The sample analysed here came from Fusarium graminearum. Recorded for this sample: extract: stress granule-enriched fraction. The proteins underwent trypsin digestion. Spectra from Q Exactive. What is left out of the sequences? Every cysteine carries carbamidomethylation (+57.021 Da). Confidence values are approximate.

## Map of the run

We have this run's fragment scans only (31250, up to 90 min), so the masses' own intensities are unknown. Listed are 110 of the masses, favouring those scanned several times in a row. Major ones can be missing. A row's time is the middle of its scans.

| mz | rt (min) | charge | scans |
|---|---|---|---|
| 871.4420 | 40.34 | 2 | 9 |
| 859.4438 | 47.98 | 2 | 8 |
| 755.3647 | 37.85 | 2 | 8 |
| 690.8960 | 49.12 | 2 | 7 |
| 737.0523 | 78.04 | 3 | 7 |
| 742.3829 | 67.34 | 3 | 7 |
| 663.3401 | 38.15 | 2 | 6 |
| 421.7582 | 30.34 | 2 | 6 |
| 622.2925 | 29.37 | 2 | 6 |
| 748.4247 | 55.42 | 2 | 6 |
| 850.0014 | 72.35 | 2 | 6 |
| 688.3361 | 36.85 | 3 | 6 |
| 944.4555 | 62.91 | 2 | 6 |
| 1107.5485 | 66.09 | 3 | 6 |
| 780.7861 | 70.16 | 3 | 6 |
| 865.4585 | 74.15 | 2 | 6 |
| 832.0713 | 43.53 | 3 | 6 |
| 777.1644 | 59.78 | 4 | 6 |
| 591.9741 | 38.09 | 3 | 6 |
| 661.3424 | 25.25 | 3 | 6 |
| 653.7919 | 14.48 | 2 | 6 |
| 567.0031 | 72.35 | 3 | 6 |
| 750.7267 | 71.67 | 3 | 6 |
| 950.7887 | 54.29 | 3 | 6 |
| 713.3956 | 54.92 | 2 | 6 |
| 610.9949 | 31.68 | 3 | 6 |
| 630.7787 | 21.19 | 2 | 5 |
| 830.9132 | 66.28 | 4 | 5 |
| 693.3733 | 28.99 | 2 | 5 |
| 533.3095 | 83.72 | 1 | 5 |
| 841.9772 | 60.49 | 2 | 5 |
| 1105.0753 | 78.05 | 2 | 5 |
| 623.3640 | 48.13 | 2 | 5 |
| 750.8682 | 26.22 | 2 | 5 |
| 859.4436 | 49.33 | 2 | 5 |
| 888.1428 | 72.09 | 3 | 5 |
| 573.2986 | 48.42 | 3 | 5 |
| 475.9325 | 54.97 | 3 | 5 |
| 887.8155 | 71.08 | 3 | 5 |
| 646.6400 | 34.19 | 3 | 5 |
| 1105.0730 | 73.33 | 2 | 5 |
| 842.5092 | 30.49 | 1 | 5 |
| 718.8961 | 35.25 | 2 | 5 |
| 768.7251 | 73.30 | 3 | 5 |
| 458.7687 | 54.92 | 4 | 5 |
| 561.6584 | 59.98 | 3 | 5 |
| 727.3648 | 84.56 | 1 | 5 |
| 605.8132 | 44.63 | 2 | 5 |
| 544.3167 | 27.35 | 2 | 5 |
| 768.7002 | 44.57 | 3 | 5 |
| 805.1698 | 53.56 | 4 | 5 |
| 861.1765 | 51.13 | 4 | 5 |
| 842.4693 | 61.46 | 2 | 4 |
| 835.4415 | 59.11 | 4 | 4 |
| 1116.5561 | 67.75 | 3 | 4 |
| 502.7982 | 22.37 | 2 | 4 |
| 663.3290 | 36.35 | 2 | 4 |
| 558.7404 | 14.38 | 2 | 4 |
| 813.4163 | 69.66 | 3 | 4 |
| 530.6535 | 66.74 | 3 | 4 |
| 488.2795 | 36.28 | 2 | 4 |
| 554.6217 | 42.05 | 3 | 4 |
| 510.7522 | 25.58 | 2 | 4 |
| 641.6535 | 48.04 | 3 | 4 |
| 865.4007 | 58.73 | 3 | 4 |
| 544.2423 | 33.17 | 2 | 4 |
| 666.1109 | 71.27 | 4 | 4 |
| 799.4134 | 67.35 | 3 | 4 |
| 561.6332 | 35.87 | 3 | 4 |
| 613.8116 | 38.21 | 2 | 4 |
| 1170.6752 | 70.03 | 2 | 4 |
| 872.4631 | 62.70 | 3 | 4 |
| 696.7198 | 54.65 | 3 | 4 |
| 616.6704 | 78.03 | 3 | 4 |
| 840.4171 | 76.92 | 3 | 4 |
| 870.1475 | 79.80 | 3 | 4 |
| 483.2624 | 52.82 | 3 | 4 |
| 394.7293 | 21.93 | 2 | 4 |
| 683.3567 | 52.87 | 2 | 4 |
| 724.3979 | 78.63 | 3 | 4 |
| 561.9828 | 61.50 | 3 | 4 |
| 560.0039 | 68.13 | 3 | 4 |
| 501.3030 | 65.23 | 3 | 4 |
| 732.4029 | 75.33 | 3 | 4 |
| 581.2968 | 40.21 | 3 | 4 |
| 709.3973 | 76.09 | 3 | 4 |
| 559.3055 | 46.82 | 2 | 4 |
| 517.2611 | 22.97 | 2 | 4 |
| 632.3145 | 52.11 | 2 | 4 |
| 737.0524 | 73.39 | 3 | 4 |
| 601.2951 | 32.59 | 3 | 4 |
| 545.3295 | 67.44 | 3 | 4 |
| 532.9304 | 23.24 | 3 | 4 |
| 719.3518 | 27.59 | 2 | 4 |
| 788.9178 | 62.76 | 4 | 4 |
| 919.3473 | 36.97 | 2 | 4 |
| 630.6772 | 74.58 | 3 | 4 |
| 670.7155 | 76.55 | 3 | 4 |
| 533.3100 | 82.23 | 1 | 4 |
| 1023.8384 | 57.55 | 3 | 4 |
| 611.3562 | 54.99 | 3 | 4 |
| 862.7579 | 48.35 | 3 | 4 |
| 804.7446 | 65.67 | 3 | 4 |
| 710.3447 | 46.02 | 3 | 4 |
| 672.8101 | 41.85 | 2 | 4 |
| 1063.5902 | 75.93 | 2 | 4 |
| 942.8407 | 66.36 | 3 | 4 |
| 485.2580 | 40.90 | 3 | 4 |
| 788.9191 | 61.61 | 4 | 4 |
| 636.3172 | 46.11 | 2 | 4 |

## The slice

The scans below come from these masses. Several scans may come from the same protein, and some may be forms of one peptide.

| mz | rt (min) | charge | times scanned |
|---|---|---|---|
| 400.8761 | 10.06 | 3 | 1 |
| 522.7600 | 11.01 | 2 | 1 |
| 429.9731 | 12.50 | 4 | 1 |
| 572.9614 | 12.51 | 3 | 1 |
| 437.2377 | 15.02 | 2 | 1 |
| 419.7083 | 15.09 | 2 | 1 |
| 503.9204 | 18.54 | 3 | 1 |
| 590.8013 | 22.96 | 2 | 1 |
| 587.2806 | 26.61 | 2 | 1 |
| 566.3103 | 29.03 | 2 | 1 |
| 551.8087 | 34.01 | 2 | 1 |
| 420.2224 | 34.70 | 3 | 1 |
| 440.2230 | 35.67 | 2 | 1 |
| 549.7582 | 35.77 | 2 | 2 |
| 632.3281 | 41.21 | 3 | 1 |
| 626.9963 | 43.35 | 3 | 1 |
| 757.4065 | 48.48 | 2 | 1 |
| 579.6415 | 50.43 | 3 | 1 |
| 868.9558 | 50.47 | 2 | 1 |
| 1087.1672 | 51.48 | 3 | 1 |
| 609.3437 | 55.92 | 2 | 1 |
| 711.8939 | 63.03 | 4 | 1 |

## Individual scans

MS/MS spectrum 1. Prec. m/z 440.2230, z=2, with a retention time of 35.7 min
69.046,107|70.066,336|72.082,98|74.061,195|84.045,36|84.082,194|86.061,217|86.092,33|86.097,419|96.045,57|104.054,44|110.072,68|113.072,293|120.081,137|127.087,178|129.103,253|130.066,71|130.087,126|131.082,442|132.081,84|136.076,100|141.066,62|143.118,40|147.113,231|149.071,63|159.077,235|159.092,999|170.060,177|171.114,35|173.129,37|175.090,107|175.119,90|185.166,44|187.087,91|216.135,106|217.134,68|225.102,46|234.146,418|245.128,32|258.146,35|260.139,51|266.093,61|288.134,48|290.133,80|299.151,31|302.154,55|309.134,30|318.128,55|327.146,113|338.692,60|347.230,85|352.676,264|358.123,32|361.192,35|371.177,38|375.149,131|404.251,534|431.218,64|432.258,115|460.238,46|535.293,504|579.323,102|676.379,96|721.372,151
Peak identities: Imm-T at 74.061; Imm-K-NH3 at 84.082; Imm-L/I at 86.097; Imm-M at 104.054; y_1-H2O at 129.103; y_1-NH3 at 130.087; a_2 at 131.082; b_2-H2O at 141.066; int GL-CO at 143.118; y_1 at 147.113; b_2 at 159.077; Imm-W at 159.092; int GL at 171.114; y_2-H2O at 216.135; y_2 at 234.146; int GLS at 258.146; int TW-CO at 260.139; int TW at 288.134; int WM-CO at 290.133; int MGL at 302.154; int WM at 318.128; b_3-H2O at 327.146; y_3 at 347.230; y_6-NH3 2+ at 352.676; y_6 2+ at 361.192; int WMG at 375.149; y_4 at 404.251; precursor-H2O 2+ at 431.218; y_5 at 535.293; y_6 at 721.372
Sequence: GTWMGLSK
Confidence: 0.99

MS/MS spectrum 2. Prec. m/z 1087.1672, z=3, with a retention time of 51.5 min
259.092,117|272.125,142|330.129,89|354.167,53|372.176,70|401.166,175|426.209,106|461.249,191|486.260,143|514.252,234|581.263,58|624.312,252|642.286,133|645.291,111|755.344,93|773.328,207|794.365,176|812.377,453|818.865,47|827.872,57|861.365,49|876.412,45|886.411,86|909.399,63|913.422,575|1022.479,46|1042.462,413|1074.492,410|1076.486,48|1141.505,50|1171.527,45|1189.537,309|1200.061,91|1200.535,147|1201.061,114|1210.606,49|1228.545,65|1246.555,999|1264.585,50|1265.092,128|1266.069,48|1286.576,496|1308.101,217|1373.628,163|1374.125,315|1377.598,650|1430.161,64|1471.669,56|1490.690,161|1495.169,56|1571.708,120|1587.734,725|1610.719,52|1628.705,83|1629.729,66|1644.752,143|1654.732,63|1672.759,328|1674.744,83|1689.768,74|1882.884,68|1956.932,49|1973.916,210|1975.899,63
Peak identities: int EE at 259.092; b_3 at 272.125; int AEE at 330.129; int EEL-H2O at 354.167; int EEL at 372.176; b_4 at 401.166; int GRPD at 426.209; y_4 at 461.249; a_5 at 486.260; b_5 at 514.252; y_5 at 624.312; b_6 at 645.291; y_6 at 755.344; y_14 2+ at 794.365; y_7 at 812.377; b_16-H2O 2+ at 827.872; b_8 at 861.365; b_17-H2O 2+ at 876.412; y_16-H2O 2+ at 886.411; y_8 at 913.422; y_9 at 1042.462; b_10 at 1074.492; y_10 at 1189.537; y_22 2+ at 1200.061; y_11-H2O at 1228.545; y_11 at 1246.555; y_23 2+ at 1264.585; y_23 2+ iso1 at 1265.092; b_12 at 1286.576; y_24 2+ at 1308.101; y_25 2+ at 1373.628; y_25 2+ iso1 at 1374.125; y_12 at 1377.598; y_26 2+ at 1430.161; y_13 at 1490.690; b_15 at 1571.708; y_14 at 1587.734; a_16 at 1644.752; b_16-H2O at 1654.732; b_16 at 1672.759; b_18 at 1882.884; y_18 at 1973.916
Sequence: AAEELMSEGRPDPSTTPIMGFETGMYGTQR
Confidence: 0.90

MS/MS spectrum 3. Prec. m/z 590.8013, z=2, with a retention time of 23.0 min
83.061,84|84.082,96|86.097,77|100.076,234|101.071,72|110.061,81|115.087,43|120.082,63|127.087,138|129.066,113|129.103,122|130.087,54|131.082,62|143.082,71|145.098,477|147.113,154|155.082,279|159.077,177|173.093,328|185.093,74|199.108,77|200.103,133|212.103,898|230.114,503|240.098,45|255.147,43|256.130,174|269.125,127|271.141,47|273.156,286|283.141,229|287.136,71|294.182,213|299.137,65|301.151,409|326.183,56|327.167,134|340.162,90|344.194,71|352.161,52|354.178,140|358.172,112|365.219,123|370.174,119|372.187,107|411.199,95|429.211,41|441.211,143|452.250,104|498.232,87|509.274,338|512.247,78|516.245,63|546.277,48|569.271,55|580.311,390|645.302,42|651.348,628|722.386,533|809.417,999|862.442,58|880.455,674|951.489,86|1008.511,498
Peak identities: Imm-K-NH3 at 84.082; int GA-CO at 101.071; int AA-CO at 115.087; Imm-F at 120.082; int GA at 129.066; y_1-H2O at 129.103; y_1-NH3 at 130.087; int TG-CO at 131.082; int AA at 143.082; a_2 at 145.098; y_1 at 147.113; b_2-H2O at 155.082; int TG at 159.077; b_2 at 173.093; int GAA at 200.103; b_3-H2O at 212.103; b_3 at 230.114; int AAAG at 271.141; a_4 at 273.156; b_4-H2O at 283.141; int GAAS at 287.136; y_2 at 294.182; b_4 at 301.151; a_5 at 344.194; b_5-H2O at 354.178; y_3 at 365.219; b_5 at 372.187; b_6-H2O at 441.211; y_4 at 452.250; y_5 at 509.274; b_7-H2O at 512.247; y_13-H2O 2+ at 546.277; y_6 at 580.311; y_7 at 651.348; y_8 at 722.386; y_9 at 809.417; y_10-H2O at 862.442; y_10 at 880.455; y_11 at 951.489; y_12 at 1008.511
Sequence: ATGAASAAAGSAFK
Confidence: 0.99

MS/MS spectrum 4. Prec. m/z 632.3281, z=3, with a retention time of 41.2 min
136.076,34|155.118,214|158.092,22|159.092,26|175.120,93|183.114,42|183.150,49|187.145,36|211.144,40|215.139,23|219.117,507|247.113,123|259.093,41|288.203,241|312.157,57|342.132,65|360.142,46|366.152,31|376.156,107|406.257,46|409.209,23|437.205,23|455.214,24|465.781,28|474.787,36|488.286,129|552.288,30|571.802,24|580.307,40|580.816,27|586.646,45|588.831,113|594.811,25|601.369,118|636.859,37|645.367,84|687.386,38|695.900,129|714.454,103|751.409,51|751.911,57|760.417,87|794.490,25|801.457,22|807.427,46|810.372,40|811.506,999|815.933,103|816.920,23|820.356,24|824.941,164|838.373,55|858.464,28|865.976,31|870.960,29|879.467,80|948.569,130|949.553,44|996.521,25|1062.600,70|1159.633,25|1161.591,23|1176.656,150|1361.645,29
Peak identities: y_1-NH3 at 158.092; y_1 at 175.120; b_2-CH4SO at 183.114; int PL-CO at 183.150; int TI-CO at 187.145; int PL at 211.144; int TI at 215.139; a_2 at 219.117; b_2 at 247.113; int EE at 259.093; y_2 at 288.203; b_3-CH4SO at 312.157; int EET-H2O at 342.132; int EET at 360.142; int NNH at 366.152; b_3 at 376.156; y_7 2+ at 406.257; y_8-H2O 2+ at 465.781; y_8 2+ at 474.787; y_4 at 488.286; y_10 2+ at 588.831; y_5 at 601.369; y_11-NH3 2+ at 636.859; y_11 2+ at 645.367; y_12-NH3 2+ at 687.386; y_12 2+ at 695.900; y_6 at 714.454; y_13-H2O 2+ at 751.409; y_13-NH3 2+ at 751.911; y_13 2+ at 760.417; y_7 at 811.506; y_14-H2O 2+ at 815.933; y_14 2+ at 824.941; y_8 at 948.569; y_9 at 1062.600; y_10-NH3 at 1159.633; y_10 at 1176.656
Sequence: M(ox)VEETINNHPLIAELR
Confidence: 0.99

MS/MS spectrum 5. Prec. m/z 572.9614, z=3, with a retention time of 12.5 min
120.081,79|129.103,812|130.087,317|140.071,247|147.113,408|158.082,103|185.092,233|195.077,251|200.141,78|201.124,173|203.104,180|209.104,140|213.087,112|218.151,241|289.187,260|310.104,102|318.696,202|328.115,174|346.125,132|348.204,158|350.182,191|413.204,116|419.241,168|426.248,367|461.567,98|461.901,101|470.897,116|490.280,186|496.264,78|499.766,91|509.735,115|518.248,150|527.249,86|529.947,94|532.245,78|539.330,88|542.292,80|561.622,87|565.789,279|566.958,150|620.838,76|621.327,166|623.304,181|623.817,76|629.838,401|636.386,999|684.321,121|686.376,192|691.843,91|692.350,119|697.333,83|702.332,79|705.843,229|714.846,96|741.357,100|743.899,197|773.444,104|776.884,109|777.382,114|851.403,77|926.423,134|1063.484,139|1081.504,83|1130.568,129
Peak identities: y_1-H2O at 129.103; y_1-NH3 at 130.087; y_1 at 147.113; y_2-H2O at 200.141; y_2-NH3 at 201.124; a_2 at 203.104; int HA at 209.104; b_2-H2O at 213.087; y_2 at 218.151; y_3 at 289.187; y_6 2+ at 318.696; b_3-H2O at 328.115; b_3 at 346.125; int HPI at 348.204; int PIHA at 419.241; y_4 at 426.248; int PIHAA at 490.280; y_13 3+ at 496.264; y_9-NH3 2+ at 499.766; y_14 3+ at 529.947; b_9-H2O 2+ at 532.245; y_5 at 539.330; y_10 2+ at 565.789; precursor-H2O 3+ at 566.958; y_11-H2O 2+ at 620.838; y_11-NH3 2+ at 621.327; y_11 2+ at 629.838; y_6 at 636.386; b_6-H2O at 684.321; y_12 2+ at 686.376; b_6 at 702.332; b_12-H2O 2+ at 705.843; b_12 2+ at 714.846; b_13-H2O 2+ at 741.357; y_13 2+ at 743.899; y_7 at 773.444; b_14-H2O 2+ at 776.884; b_14-H2O 2+ iso1 at 777.382; b_8-H2O at 926.423; b_9-H2O at 1063.484; b_9 at 1081.504; y_10 at 1130.568
Sequence: ETDIKDQNHPIHAAK
Confidence: 0.99

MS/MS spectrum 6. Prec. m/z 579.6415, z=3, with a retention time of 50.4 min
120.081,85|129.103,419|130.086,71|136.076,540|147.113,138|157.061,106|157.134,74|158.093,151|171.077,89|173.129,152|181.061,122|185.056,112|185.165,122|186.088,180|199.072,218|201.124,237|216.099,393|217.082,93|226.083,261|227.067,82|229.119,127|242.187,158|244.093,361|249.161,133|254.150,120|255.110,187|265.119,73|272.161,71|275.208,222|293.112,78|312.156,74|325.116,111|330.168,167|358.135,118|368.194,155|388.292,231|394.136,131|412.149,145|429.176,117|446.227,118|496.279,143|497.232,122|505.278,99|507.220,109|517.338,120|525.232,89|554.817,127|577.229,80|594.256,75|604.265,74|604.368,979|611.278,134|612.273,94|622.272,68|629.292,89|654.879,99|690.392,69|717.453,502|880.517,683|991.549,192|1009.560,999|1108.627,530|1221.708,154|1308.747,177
Peak identities: y_1-H2O at 129.103; y_1-NH3 at 130.086; Imm-Y at 136.076; y_1 at 147.113; int NA-CO at 158.093; int SL-CO at 173.129; int NA at 186.088; int SE-H2O at 199.072; int SL at 201.124; a_2 at 216.099; int SE at 217.082; b_2-H2O at 226.083; b_2-NH3 at 227.067; int VE at 229.119; int LK at 242.187; b_2 at 244.093; int ASL-H2O at 254.150; int EY-CO at 265.119; int ASL at 272.161; y_2 at 275.208; int EY at 293.112; int ISE-H2O at 312.156; int ISE at 330.168; b_3 at 358.135; y_3 at 388.292; b_4-NH3 at 412.149; b_4 at 429.176; y_8-H2O 2+ at 496.279; y_8 2+ at 505.278; y_4 at 517.338; y_9 2+ at 554.817; y_5 at 604.368; b_6-H2O at 611.278; b_6-NH3 at 612.273; b_6 at 629.292; y_11 2+ at 654.879; y_12 2+ at 690.392; y_6 at 717.453; y_7 at 880.517; y_8-H2O at 991.549; y_8 at 1009.560; y_9 at 1108.627; y_10 at 1221.708; y_11 at 1308.747
Sequence: NENASLVEYISELKK
Confidence: 0.99

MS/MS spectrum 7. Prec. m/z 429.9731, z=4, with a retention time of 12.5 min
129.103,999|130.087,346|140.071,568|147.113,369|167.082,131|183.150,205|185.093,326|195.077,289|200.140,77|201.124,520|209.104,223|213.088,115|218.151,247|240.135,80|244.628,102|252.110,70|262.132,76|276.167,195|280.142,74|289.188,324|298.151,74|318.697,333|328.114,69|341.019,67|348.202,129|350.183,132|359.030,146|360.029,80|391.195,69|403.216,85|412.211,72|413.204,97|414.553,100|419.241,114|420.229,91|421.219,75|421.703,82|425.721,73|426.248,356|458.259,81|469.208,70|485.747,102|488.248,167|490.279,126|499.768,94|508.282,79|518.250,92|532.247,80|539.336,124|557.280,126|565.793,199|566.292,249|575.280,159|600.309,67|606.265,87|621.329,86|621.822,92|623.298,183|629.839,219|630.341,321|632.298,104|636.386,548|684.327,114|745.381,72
The same neutral mass as scan 5, at another charge and at about the same time. The peaks in common include scan 5's y_2, y_3, y_4, y_5, y_6, y_6 2+, y_10 2+ and y_11 2+.
Peak identities: y_1-H2O at 129.103; y_1-NH3 at 130.087; y_1 at 147.113; y_2-H2O at 200.140; y_2-NH3 at 201.124; int HA at 209.104; b_2-H2O at 213.088; y_2 at 218.151; int NH at 252.110; int HAA at 280.142; y_3 at 289.188; y_6 2+ at 318.697; b_3-H2O at 328.114; int HPI at 348.202; int PIHA at 419.241; y_11 3+ at 420.229; precursor-NH3 4+ at 425.721; y_4 at 426.248; int PIHAA at 490.279; y_9-NH3 2+ at 499.768; y_9 2+ at 508.282; b_9-H2O 2+ at 532.247; y_5 at 539.336; y_10-NH3 2+ at 557.280; y_10 2+ at 565.793; y_10 2+ iso1 at 566.292; y_11-NH3 2+ at 621.329; y_11 2+ at 629.839; y_11 2+ iso1 at 630.341; y_6 at 636.386; b_6-H2O at 684.327
Sequence: ETDIKDQNHPIHAAK
Confidence: 0.99

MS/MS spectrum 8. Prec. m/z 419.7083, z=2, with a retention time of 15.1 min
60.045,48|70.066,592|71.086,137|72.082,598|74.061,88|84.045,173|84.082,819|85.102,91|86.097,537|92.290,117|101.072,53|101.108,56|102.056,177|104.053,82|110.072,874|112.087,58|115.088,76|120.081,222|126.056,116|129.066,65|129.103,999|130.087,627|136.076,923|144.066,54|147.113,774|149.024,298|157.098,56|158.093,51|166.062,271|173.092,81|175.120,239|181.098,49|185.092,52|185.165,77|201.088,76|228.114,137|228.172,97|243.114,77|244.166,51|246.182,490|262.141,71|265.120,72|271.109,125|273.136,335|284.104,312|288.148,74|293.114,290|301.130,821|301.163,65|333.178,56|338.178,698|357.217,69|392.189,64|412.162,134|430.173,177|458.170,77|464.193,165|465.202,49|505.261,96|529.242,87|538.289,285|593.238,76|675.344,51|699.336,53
Peak identities: none made
Sequence: no reliable match

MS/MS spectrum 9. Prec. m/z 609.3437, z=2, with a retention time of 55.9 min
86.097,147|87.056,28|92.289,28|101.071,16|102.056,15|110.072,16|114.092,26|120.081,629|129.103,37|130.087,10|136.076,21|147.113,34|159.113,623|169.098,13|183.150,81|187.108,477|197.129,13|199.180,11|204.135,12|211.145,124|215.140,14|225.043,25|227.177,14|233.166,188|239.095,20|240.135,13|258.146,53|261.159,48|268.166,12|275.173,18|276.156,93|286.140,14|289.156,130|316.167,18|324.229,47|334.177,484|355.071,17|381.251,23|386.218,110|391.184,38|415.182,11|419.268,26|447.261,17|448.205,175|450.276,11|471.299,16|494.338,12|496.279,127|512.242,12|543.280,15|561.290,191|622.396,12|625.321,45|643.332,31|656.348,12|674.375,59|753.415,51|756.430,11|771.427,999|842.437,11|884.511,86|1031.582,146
Peak identities: Imm-L/I at 86.097; Imm-E at 102.056; Imm-F at 120.081; y_1-H2O at 129.103; y_1-NH3 at 130.087; y_1 at 147.113; a_2 at 159.113; b_2-H2O at 169.098; int IP-CO at 183.150; b_2 at 187.108; int LI-CO at 199.180; int IP at 211.145; int LI at 227.177; int FI-CO at 233.166; y_2-H2O at 258.146; int FI at 261.159; y_2 at 276.156; int IGD at 286.140; b_3-H2O at 316.167; int IPL at 324.229; b_3 at 334.177; y_7 2+ at 386.218; y_3 at 391.184; int IGDE at 415.182; a_4 at 419.268; b_4 at 447.261; y_4 at 448.205; int FIPL at 471.299; int PLIGD at 496.279; y_5-H2O at 543.280; y_5 at 561.290; int PLIGDE at 625.321; y_6 at 674.375; y_7-H2O at 753.415; y_7 at 771.427; y_8 at 884.511; y_9 at 1031.582
Sequence: SVFIPLIGDEK
Confidence: 0.99
Likely also present: APVILQFSQGGAAYFAGK (3+, m/z 608.99): y_2 at 204.135; b_3 at 268.166; y_3 at 275.173; b_4 at 381.251; b_5 at 494.338; b_6 at 622.396

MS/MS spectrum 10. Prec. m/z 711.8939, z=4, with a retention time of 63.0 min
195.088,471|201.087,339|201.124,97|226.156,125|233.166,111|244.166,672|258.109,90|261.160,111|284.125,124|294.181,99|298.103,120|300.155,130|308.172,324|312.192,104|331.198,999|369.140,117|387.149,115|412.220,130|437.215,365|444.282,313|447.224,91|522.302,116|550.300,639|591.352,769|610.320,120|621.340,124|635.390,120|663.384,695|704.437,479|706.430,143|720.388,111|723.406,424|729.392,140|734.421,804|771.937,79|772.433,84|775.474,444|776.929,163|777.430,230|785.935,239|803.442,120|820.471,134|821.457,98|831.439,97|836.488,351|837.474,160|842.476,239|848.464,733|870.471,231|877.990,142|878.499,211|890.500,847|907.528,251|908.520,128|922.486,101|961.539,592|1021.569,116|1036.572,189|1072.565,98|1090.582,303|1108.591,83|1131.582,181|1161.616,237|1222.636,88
Peak identities: b_2 at 195.088; int AE at 201.087; int IS at 201.124; y_2-H2O at 226.156; int LF-CO at 233.166; y_2 at 244.166; int ADA at 258.109; int LF at 261.160; int PGE at 284.125; int PTI-H2O at 294.181; int DAL at 300.155; b_3 at 308.172; int PTI at 312.192; y_3 at 331.198; int AEAD at 387.149; int PGEK at 412.220; b_4 at 437.215; y_4 at 444.282; int DALF at 447.224; a_5 at 522.302; b_5 at 550.300; y_5 at 591.352; int PGEKPT at 610.320; b_12-H2O 2+ at 621.340; a_6 at 635.390; b_6 at 663.384; y_6 at 704.437; a_7 at 706.430; b_14-H2O 2+ at 720.388; b_14 2+ at 729.392; b_7 at 734.421; y_7 at 775.474; b_15-H2O 2+ at 776.929; b_15-H2O 2+ iso1 at 777.430; b_15 2+ at 785.935; a_8 at 820.471; b_8-NH3 at 831.439; b_16 2+ at 842.476; b_8 at 848.464; b_17 2+ at 877.990; b_17 2+ iso1 at 878.499; y_8 at 890.500; y_9 at 961.539; y_10-H2O at 1072.565; y_10 at 1090.582; b_11 at 1131.582; y_11 at 1161.616
Sequence: GHIELLANPGEKPTILAEADALFISPK
Confidence: 0.99

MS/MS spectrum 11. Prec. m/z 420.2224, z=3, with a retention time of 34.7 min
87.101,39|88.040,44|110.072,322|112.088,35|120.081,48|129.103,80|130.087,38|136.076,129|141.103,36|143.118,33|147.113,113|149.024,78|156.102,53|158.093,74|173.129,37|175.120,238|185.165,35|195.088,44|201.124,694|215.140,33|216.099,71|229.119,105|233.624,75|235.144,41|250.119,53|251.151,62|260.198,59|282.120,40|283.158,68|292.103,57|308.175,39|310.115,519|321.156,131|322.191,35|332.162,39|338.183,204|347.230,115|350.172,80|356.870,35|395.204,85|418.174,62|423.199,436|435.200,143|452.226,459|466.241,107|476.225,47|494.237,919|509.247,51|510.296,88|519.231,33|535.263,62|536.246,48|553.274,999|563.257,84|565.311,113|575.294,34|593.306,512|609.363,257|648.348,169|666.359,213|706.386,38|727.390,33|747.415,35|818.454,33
Peak identities: a_1 at 88.040; Imm-H at 110.072; Imm-R-NH3 at 112.088; Imm-Y at 136.076; y_1-NH3 at 158.093; y_1 at 175.120; int GH at 195.088; int LT at 215.140; int TN at 216.099; int HL at 251.151; a_3 at 282.120; b_3-H2O at 292.103; int GHL at 308.175; b_3 at 310.115; y_2-NH3 at 321.156; int HLA at 322.191; y_2 at 338.183; a_4 at 395.204; b_4 at 423.199; y_3-NH3 at 435.200; y_3 at 452.226; a_5 at 466.241; b_5-H2O at 476.225; b_5 at 494.237; y_4-H2O at 535.263; y_4-NH3 at 536.246; y_4 at 553.274; a_6 at 565.311; b_6-H2O at 575.294; b_6 at 593.306; y_5-H2O at 648.348; y_5 at 666.359; b_7 at 706.386; y_6-H2O at 747.415; y_7-H2O at 818.454
Sequence: DGHLAVLTNYR
Confidence: 0.99

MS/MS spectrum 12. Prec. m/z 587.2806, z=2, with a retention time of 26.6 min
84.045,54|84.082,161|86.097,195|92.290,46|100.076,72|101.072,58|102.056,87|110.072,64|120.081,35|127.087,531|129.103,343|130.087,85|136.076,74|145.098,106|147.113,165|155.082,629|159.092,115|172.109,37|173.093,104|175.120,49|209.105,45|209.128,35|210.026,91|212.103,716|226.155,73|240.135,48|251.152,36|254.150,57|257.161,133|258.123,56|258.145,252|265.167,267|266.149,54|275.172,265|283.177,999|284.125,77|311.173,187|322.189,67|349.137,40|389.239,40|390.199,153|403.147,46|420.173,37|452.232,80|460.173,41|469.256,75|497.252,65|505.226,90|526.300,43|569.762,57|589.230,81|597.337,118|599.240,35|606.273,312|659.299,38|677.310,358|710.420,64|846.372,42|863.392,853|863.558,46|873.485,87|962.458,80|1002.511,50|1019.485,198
Peak identities: Imm-Q-NH3 at 84.045; Imm-K-NH3 at 84.082; Imm-Q at 101.072; a_2 at 127.087; y_1-H2O at 129.103; y_1-NH3 at 130.087; int AT-CO at 145.098; y_1 at 147.113; b_2 at 155.082; Imm-W at 159.092; int AT at 173.093; b_3 at 212.103; int PGV at 254.150; y_2-H2O at 257.161; int WA at 258.123; y_2-NH3 at 258.145; y_2 at 275.172; a_4 at 283.177; b_4 at 311.173; y_3 at 390.199; int ATDD at 403.147; a_5 at 469.256; b_5 at 497.252; y_4 at 505.226; y_5 at 606.273; y_6-H2O at 659.299; y_6 at 677.310; y_7-NH3 at 846.372; y_7 at 863.392; y_8 at 962.458; y_9 at 1019.485
Sequence: GPGVWATDDQK
Confidence: 0.99

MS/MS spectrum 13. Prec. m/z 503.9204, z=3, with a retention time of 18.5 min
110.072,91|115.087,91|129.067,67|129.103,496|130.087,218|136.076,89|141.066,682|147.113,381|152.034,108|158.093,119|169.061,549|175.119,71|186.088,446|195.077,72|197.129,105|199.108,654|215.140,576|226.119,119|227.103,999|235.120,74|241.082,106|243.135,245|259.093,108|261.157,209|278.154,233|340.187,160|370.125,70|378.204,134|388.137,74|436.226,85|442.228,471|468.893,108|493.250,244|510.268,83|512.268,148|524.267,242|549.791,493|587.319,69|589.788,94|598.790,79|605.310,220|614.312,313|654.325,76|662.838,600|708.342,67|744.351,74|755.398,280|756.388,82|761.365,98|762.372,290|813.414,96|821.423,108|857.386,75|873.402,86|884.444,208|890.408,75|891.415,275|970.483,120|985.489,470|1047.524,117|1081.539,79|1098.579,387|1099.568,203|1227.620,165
Peak identities: Imm-H at 110.072; y_1-H2O at 129.103; y_1-NH3 at 130.087; y_1 at 147.113; a_2 at 158.093; b_2-NH3 at 169.061; b_2 at 186.088; int LT-H2O at 197.129; int PE-CO at 199.108; int LT at 215.140; int PE at 227.103; int PH at 235.120; int EL at 243.135; y_2 at 278.154; int PEL at 340.187; y_6 2+ at 378.204; y_11 3+ at 442.228; y_8 2+ at 493.250; y_4 at 512.268; y_9 2+ at 549.791; y_10-H2O 2+ at 605.310; y_10 2+ at 614.312; y_11-NH3 2+ at 654.325; y_11 2+ at 662.838; y_6 at 755.398; y_7 at 884.444; y_8 at 985.489; y_9-NH3 at 1081.539; y_9 at 1098.579; y_10 at 1227.620
Sequence: ANPELTESRPHMK
Confidence: 0.99

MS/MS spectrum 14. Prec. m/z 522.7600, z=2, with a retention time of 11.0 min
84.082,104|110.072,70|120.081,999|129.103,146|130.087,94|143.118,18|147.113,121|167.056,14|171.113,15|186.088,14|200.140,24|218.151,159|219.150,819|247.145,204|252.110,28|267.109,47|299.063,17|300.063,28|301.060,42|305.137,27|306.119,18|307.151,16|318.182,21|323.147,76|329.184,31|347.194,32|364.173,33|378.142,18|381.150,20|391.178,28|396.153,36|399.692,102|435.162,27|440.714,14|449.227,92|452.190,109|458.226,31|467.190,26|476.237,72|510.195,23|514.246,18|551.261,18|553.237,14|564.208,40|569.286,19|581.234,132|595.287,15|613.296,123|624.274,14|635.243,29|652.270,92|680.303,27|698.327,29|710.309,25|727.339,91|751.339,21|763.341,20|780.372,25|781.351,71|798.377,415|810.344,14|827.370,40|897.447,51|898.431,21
Peak identities: Imm-K-NH3 at 84.082; Imm-H at 110.072; Imm-F at 120.081; y_1-H2O at 129.103; y_1-NH3 at 130.087; int VA-CO at 143.118; y_1 at 147.113; int VA at 171.113; int AN at 186.088; y_2-H2O at 200.140; y_2 at 218.151; a_2 at 219.150; b_2 at 247.145; int NH at 252.110; int HE at 267.109; y_5 2+ at 307.151; b_3 at 318.182; int ANH at 323.147; y_3-H2O at 329.184; y_3 at 347.194; y_6 2+ at 364.173; int HEE-H2O at 378.142; int NHE at 381.150; y_7-NH3 2+ at 391.178; int HEE at 396.153; y_7 2+ at 399.692; y_8-NH3 2+ at 440.714; y_8 2+ at 449.227; int ANHE at 452.190; y_4-H2O at 458.226; int HEEA at 467.190; y_4 at 476.237; int NHEE at 510.195; precursor-NH3 2+ at 514.246; b_5 at 569.286; y_5-H2O at 595.287; y_5 at 613.296; b_6 at 698.327; y_6-NH3 at 710.309; y_6 at 727.339; y_7-H2O at 780.372; y_7-NH3 at 781.351; y_7 at 798.377; b_7-NH3 at 810.344; b_7 at 827.370; y_8 at 897.447
Sequence: FVANHEEAK
Confidence: 0.99

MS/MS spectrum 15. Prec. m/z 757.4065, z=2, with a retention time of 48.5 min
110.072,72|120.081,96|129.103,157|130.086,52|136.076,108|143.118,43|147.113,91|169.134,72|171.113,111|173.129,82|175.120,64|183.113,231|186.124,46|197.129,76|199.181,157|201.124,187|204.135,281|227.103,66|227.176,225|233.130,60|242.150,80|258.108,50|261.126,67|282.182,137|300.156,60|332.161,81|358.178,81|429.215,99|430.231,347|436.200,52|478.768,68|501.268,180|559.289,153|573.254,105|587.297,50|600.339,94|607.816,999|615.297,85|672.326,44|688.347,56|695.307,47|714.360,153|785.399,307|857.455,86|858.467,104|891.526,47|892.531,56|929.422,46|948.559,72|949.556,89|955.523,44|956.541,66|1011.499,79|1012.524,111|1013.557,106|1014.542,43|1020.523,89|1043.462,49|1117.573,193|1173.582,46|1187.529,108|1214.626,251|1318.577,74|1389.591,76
Peak identities: y_1-H2O at 129.103; y_1-NH3 at 130.086; Imm-Y at 136.076; int VA-CO at 143.118; y_1 at 147.113; int VP-CO at 169.134; int VA at 171.113; a_2 at 173.129; b_2-H2O at 183.113; y_2-H2O at 186.124; int VP at 197.129; b_2 at 201.124; y_2 at 204.135; int PE at 227.103; int PY-CO at 233.130; int PY at 261.126; b_3-H2O at 282.182; int PYA at 332.161; int PPY at 358.178; int PPYA at 429.215; y_4 at 430.231; y_5 at 501.268; y_10 2+ at 559.289; y_6 at 600.339; y_11 2+ at 607.816; int PPYAW at 615.297; int PYAWVA at 688.347; int PPYAWV at 714.360; y_8 at 857.455; b_9 at 1013.557; y_9 at 1020.523; y_10 at 1117.573; y_11 at 1214.626
Sequence: VTVPPYAWVAPEGK
Confidence: 0.99

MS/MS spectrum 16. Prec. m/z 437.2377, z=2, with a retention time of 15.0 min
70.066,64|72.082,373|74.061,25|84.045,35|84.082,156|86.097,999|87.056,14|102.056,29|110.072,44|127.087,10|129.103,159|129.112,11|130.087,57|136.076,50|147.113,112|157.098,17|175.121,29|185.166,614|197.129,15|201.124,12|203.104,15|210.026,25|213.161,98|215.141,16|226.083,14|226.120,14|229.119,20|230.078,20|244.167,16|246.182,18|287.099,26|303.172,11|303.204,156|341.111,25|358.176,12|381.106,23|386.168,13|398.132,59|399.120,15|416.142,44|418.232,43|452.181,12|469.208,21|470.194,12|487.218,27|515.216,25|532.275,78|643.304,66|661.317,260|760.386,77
Peak identities: Imm-V at 72.082; Imm-E-H2O at 84.045; Imm-K-NH3 at 84.082; Imm-L/I at 86.097; Imm-N at 87.056; Imm-E at 102.056; y_1-H2O at 129.103; y_1-NH3 at 130.087; y_1 at 147.113; int GV at 157.098; a_2 at 185.166; int VE-CO at 201.124; b_2 at 213.161; int VE at 229.119; int ND at 230.078; y_2 at 246.182; int NDG at 287.099; y_3 at 303.204; int NDGV at 386.168; int ENDG at 416.142; y_4 at 418.232; y_5 at 532.275; y_6-H2O at 643.304; y_6 at 661.317; y_7 at 760.386
Sequence: LVENDGVK
Confidence: 0.99

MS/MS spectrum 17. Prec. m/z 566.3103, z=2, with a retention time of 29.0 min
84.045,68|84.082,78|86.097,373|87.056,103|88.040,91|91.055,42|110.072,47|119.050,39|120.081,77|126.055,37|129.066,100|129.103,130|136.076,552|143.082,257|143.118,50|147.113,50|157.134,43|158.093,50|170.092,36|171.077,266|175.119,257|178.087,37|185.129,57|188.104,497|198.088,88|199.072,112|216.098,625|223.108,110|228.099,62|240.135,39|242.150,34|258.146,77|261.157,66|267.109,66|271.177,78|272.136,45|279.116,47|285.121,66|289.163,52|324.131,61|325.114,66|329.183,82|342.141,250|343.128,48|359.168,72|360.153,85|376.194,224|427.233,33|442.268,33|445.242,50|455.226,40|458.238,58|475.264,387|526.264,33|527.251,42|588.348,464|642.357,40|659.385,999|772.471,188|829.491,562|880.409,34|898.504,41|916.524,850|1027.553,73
Peak identities: Imm-L/I at 86.097; a_1 at 87.056; int IA-CO at 157.134; y_1-NH3 at 158.093; y_1 at 175.119; int IA at 185.129; a_2 at 188.104; b_2-H2O at 198.088; b_2-NH3 at 199.072; b_2 at 216.098; int SGI-H2O at 240.135; int GIA at 242.150; int SGI at 258.146; y_2-NH3 at 272.136; b_3-H2O at 285.121; y_2 at 289.163; int SGIA at 329.183; b_4-H2O at 342.141; b_4-NH3 at 343.128; y_3-NH3 at 359.168; b_4 at 360.153; y_3 at 376.194; b_5-H2O at 455.226; y_4-NH3 at 458.238; y_4 at 475.264; b_6-H2O at 526.264; b_6-NH3 at 527.251; y_5 at 588.348; y_6-NH3 at 642.357; y_6 at 659.385; y_7 at 772.471; y_8 at 829.491; y_9-H2O at 898.504; y_9 at 916.524
Sequence: NTSGIAIVSNR
Confidence: 0.99

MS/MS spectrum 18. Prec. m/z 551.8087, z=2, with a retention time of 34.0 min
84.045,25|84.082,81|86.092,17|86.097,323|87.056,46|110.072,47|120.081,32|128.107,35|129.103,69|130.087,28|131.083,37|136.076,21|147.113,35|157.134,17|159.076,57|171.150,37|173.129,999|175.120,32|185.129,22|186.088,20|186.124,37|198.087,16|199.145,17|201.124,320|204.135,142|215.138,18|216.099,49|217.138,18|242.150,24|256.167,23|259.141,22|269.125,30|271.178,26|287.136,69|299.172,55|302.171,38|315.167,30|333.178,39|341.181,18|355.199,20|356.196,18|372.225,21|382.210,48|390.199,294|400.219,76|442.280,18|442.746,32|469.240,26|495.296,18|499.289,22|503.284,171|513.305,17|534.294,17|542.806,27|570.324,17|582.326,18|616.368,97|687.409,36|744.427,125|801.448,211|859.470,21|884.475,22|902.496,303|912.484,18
Peak identities: Imm-E-H2O at 84.045; Imm-K-NH3 at 84.082; Imm-L/I at 86.097; y_1-H2O at 129.103; y_1-NH3 at 130.087; int TG-CO at 131.083; y_1 at 147.113; int AL-CO at 157.134; int TG at 159.076; a_2 at 173.129; int AL at 185.129; int GGA at 186.088; y_2-H2O at 186.124; int TGG-H2O at 198.087; b_2 at 201.124; y_2 at 204.135; int LT at 215.138; int TGG at 216.099; int GAL at 242.150; int TGGA at 287.136; int GGAL at 299.172; b_3 at 302.171; y_3-H2O at 315.167; y_3 at 333.178; b_4-H2O at 341.181; y_4 at 390.199; y_10-H2O 2+ at 442.746; b_6-H2O at 469.240; y_11-H2O 2+ at 499.289; y_5 at 503.284; precursor-H2O 2+ at 542.806; b_7-H2O at 582.326; y_6 at 616.368; y_7 at 687.409; y_8 at 744.427; y_9 at 801.448; y_10 at 902.496
Sequence: SLTGGALIGEGK
Confidence: 0.99

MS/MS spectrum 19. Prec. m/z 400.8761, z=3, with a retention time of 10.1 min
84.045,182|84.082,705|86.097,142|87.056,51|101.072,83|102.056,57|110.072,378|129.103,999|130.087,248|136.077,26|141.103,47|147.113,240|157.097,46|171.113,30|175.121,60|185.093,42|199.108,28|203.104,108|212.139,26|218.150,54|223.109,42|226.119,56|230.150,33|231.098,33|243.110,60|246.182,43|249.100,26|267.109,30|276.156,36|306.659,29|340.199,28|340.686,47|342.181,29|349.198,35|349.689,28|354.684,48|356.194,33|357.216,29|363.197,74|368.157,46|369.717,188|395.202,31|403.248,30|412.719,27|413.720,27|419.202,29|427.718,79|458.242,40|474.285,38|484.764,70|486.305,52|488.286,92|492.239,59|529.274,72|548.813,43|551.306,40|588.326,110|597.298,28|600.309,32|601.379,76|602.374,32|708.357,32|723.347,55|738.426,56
Compared with scan 14, this peptide measures about 156.10 Da heavier. Recurring here: that scan's y_1 and y_2. Shifted by that mass: scan 14's b_2 to 403.248 (b_3 here), b_3 to 474.285 (b_4 here).
Peak identities: Imm-E-H2O at 84.045; Imm-K-NH3 at 84.082; Imm-N at 87.056; Imm-E at 102.056; Imm-H at 110.072; y_1-H2O at 129.103; y_1-NH3 at 130.087; y_1 at 147.113; y_2 at 218.150; b_6-NH3 2+ at 354.684; b_6 2+ at 363.197; precursor-NH3 3+ at 395.202; b_3 at 403.248; b_7-NH3 2+ at 419.202; b_7 2+ at 427.718; b_4 at 474.285; b_8 2+ at 492.239; b_5 at 588.326; b_6-NH3 at 708.357
Sequence: RFVANHEEAK
Confidence: 0.99

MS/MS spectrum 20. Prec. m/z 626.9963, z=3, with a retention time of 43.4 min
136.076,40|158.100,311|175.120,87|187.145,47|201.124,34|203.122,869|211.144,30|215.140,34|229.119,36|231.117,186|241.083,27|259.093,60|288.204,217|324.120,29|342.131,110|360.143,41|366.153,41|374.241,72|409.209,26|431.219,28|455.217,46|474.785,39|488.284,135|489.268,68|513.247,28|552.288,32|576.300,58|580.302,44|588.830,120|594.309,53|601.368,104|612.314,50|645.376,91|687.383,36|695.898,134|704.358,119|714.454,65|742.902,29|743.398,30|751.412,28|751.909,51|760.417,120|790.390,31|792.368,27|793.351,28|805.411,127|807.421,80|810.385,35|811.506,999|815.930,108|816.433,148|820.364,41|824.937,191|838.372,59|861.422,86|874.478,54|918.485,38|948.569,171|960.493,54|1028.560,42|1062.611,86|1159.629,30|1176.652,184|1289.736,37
Compared with scan 4, the neutral mass is about 16.00 Da lighter. The peaks in common include that scan's y_8 2+, y_9, y_10, y_10 2+, y_11 2+, y_12 2+, y_13 2+ and y_14 2+. Moved by the same mass: scan 4's b_2 to 231.117.
Peak identities: y_1 at 175.120; int TI-CO at 187.145; int VE-CO at 201.124; a_2 at 203.122; int PL at 211.144; int TI at 215.140; int VE at 229.119; b_2 at 231.117; int EE-H2O at 241.083; int EE at 259.093; y_2 at 288.204; int EET-H2O at 342.131; int EET at 360.143; int NNH at 366.153; y_8 2+ at 474.785; y_4 at 488.284; y_10 2+ at 588.830; y_5 at 601.368; y_11 2+ at 645.376; y_12-NH3 2+ at 687.383; y_12 2+ at 695.898; y_6 at 714.454; y_13-H2O 2+ at 751.412; y_13-NH3 2+ at 751.909; y_13 2+ at 760.417; y_7 at 811.506; y_14-H2O 2+ at 815.930; y_14-NH3 2+ at 816.433; y_14 2+ at 824.937; y_15 2+ at 874.478; y_8 at 948.569; y_9 at 1062.611; y_10-NH3 at 1159.629; y_10 at 1176.652; y_11 at 1289.736
Sequence: MVEETINNHPLIAELR
Confidence: 0.99

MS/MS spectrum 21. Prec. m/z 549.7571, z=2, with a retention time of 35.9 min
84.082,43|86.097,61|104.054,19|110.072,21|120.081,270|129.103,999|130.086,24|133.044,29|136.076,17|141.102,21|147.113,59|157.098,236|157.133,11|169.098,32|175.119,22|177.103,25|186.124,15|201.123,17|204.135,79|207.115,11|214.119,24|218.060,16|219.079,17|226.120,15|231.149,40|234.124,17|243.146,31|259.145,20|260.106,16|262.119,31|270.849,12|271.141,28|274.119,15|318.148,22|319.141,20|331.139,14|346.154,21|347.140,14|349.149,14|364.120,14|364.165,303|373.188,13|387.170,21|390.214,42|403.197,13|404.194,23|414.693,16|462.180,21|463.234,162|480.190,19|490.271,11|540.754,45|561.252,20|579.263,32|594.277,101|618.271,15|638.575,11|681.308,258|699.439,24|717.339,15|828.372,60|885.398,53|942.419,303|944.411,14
Peak identities: Imm-K-NH3 at 84.082; Imm-M at 104.054; Imm-F at 120.081; a_2 at 129.103; y_1-NH3 at 130.086; Imm-C(cam) at 133.044; y_1 at 147.113; b_2 at 157.098; a_3 at 186.124; y_2 at 204.135; b_3 at 214.119; int CG at 218.060; int SM at 219.079; a_4 at 243.146; int VC at 260.106; int GGF at 262.119; b_4 at 271.141; int SMV at 318.148; y_3-H2O at 346.154; y_3-NH3 at 347.140; int GGFS at 349.149; y_3 at 364.165; y_7 2+ at 414.693; y_4 at 463.234; precursor-H2O 2+ at 540.754; y_5 at 594.277; b_7-H2O at 618.271; y_6 at 681.308; b_8-H2O at 717.339; y_7 at 828.372; y_8 at 885.398; y_9 at 942.419
Sequence: GVGGFSMVCGK
Confidence: 0.99

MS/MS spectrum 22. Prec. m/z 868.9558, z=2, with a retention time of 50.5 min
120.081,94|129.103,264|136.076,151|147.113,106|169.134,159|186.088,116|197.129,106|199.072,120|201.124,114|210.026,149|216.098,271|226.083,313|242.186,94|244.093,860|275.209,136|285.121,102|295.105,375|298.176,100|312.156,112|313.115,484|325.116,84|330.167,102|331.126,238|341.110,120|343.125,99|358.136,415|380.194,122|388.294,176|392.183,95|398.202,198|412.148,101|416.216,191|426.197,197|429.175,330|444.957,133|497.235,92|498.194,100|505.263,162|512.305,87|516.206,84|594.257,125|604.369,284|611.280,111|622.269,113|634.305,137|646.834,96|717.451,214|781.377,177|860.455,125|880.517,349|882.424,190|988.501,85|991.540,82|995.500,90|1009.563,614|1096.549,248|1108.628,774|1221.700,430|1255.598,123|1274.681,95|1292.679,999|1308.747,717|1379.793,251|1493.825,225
The same neutral mass as scan 6, at another charge and at about the same time. Shared peaks include scan 6's y_2, y_3, y_5, y_6, y_7, y_8, y_9 and y_11.
Peak identities: y_1-H2O at 129.103; Imm-Y at 136.076; y_1 at 147.113; int NA at 186.088; int SL at 201.124; a_2 at 216.098; b_2-H2O at 226.083; int LK at 242.186; b_2 at 244.093; y_2 at 275.209; int ISE-H2O at 312.156; int ISE at 330.167; b_3-NH3 at 341.110; b_3 at 358.136; y_3 at 388.294; int VEY at 392.183; b_4-NH3 at 412.148; b_4 at 429.175; b_5-H2O at 498.194; b_5 at 516.206; y_5 at 604.369; b_6-H2O at 611.280; y_6 at 717.451; y_7 at 880.517; y_8-H2O at 991.540; y_8 at 1009.563; y_9 at 1108.628; y_11 at 1308.747; y_12 at 1379.793; y_13 at 1493.825
Sequence: NENASLVEYISELKK
Confidence: 0.99

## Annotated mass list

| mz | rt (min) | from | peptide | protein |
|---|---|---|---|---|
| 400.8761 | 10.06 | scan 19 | RFVANHEEAK | Thioesterase domain-containing protein (A0A2H3GAM9) |
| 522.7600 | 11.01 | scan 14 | FVANHEEAK | Thioesterase domain-containing protein (A0A2H3GAM9) |
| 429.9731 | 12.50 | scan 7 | ETDIKDQNHPIHAAK | Uncharacterized protein (A0A2H3G593) |
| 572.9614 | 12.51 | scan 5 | ETDIKDQNHPIHAAK | Uncharacterized protein (A0A2H3G593) |
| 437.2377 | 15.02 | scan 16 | LVENDGVK | Uncharacterized protein (A0A2H3G593) |
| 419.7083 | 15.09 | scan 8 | no label | - |
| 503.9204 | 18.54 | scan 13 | ANPELTESRPHMK | Thioesterase domain-containing protein (A0A2H3GAM9) |
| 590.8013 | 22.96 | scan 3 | ATGAASAAAGSAFK | Thioesterase domain-containing protein (A0A2H3GAM9) |
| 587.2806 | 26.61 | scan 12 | GPGVWATDDQK | Uncharacterized protein (A0A2H3G593) |
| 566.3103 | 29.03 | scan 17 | NTSGIAIVSNR | Uncharacterized protein (A0A2H3G593) |
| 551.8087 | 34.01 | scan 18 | SLTGGALIGEGK | Thioesterase domain-containing protein (A0A2H3GAM9) |
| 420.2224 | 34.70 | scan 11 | DGHLAVLTNYR | Uncharacterized protein (A0A2H3G593) |
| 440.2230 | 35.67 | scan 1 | GTWMGLSK | Uncharacterized protein (A0A2H3G593) |
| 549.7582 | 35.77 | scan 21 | GVGGFSMVCGK | Uncharacterized protein (A0A2H3G593) |
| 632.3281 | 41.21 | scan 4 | M(ox)VEETINNHPLIAELR | Thioesterase domain-containing protein (A0A2H3GAM9) |
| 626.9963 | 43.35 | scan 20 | MVEETINNHPLIAELR | Thioesterase domain-containing protein (A0A2H3GAM9) |
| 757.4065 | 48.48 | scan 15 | VTVPPYAWVAPEGK | Thioesterase domain-containing protein (A0A2H3GAM9) |
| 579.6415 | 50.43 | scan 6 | NENASLVEYISELKK | Uncharacterized protein (A0A2H3G593) |
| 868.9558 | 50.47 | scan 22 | NENASLVEYISELKK | Uncharacterized protein (A0A2H3G593) |
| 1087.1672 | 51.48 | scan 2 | AAEELMSEGRPDPSTTPIMGFETGMYGTQR | Uncharacterized protein (A0A2H3G593) |
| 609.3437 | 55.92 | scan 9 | SVFIPLIGDEK | Uncharacterized protein (A0A2H3G593) |
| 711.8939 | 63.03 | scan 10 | GHIELLANPGEKPTILAEADALFISPK | Thioesterase domain-containing protein (A0A2H3GAM9) |

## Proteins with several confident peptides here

- Scans 1, 2, 5, 6, 7, 9, 11, 12, 16, 17, 21 and 22: 10 peptides of Uncharacterized protein (FUG_LOCUS114582, A0A2H3G593, Gibberella zeae). These scans cover residues 56-89, 114-132, 136-146, 223-248 and 260-300 of its 363 residues.
- Scans 3, 4, 10, 13, 14, 15, 18, 19 and 20: 8 peptides of Thioesterase domain-containing protein (FUG_LOCUS580607, A0A2H3GAM9, Gibberella zeae). These scans cover residues 30-43, 83-121, 130-155 and 237-263 of its 272 residues.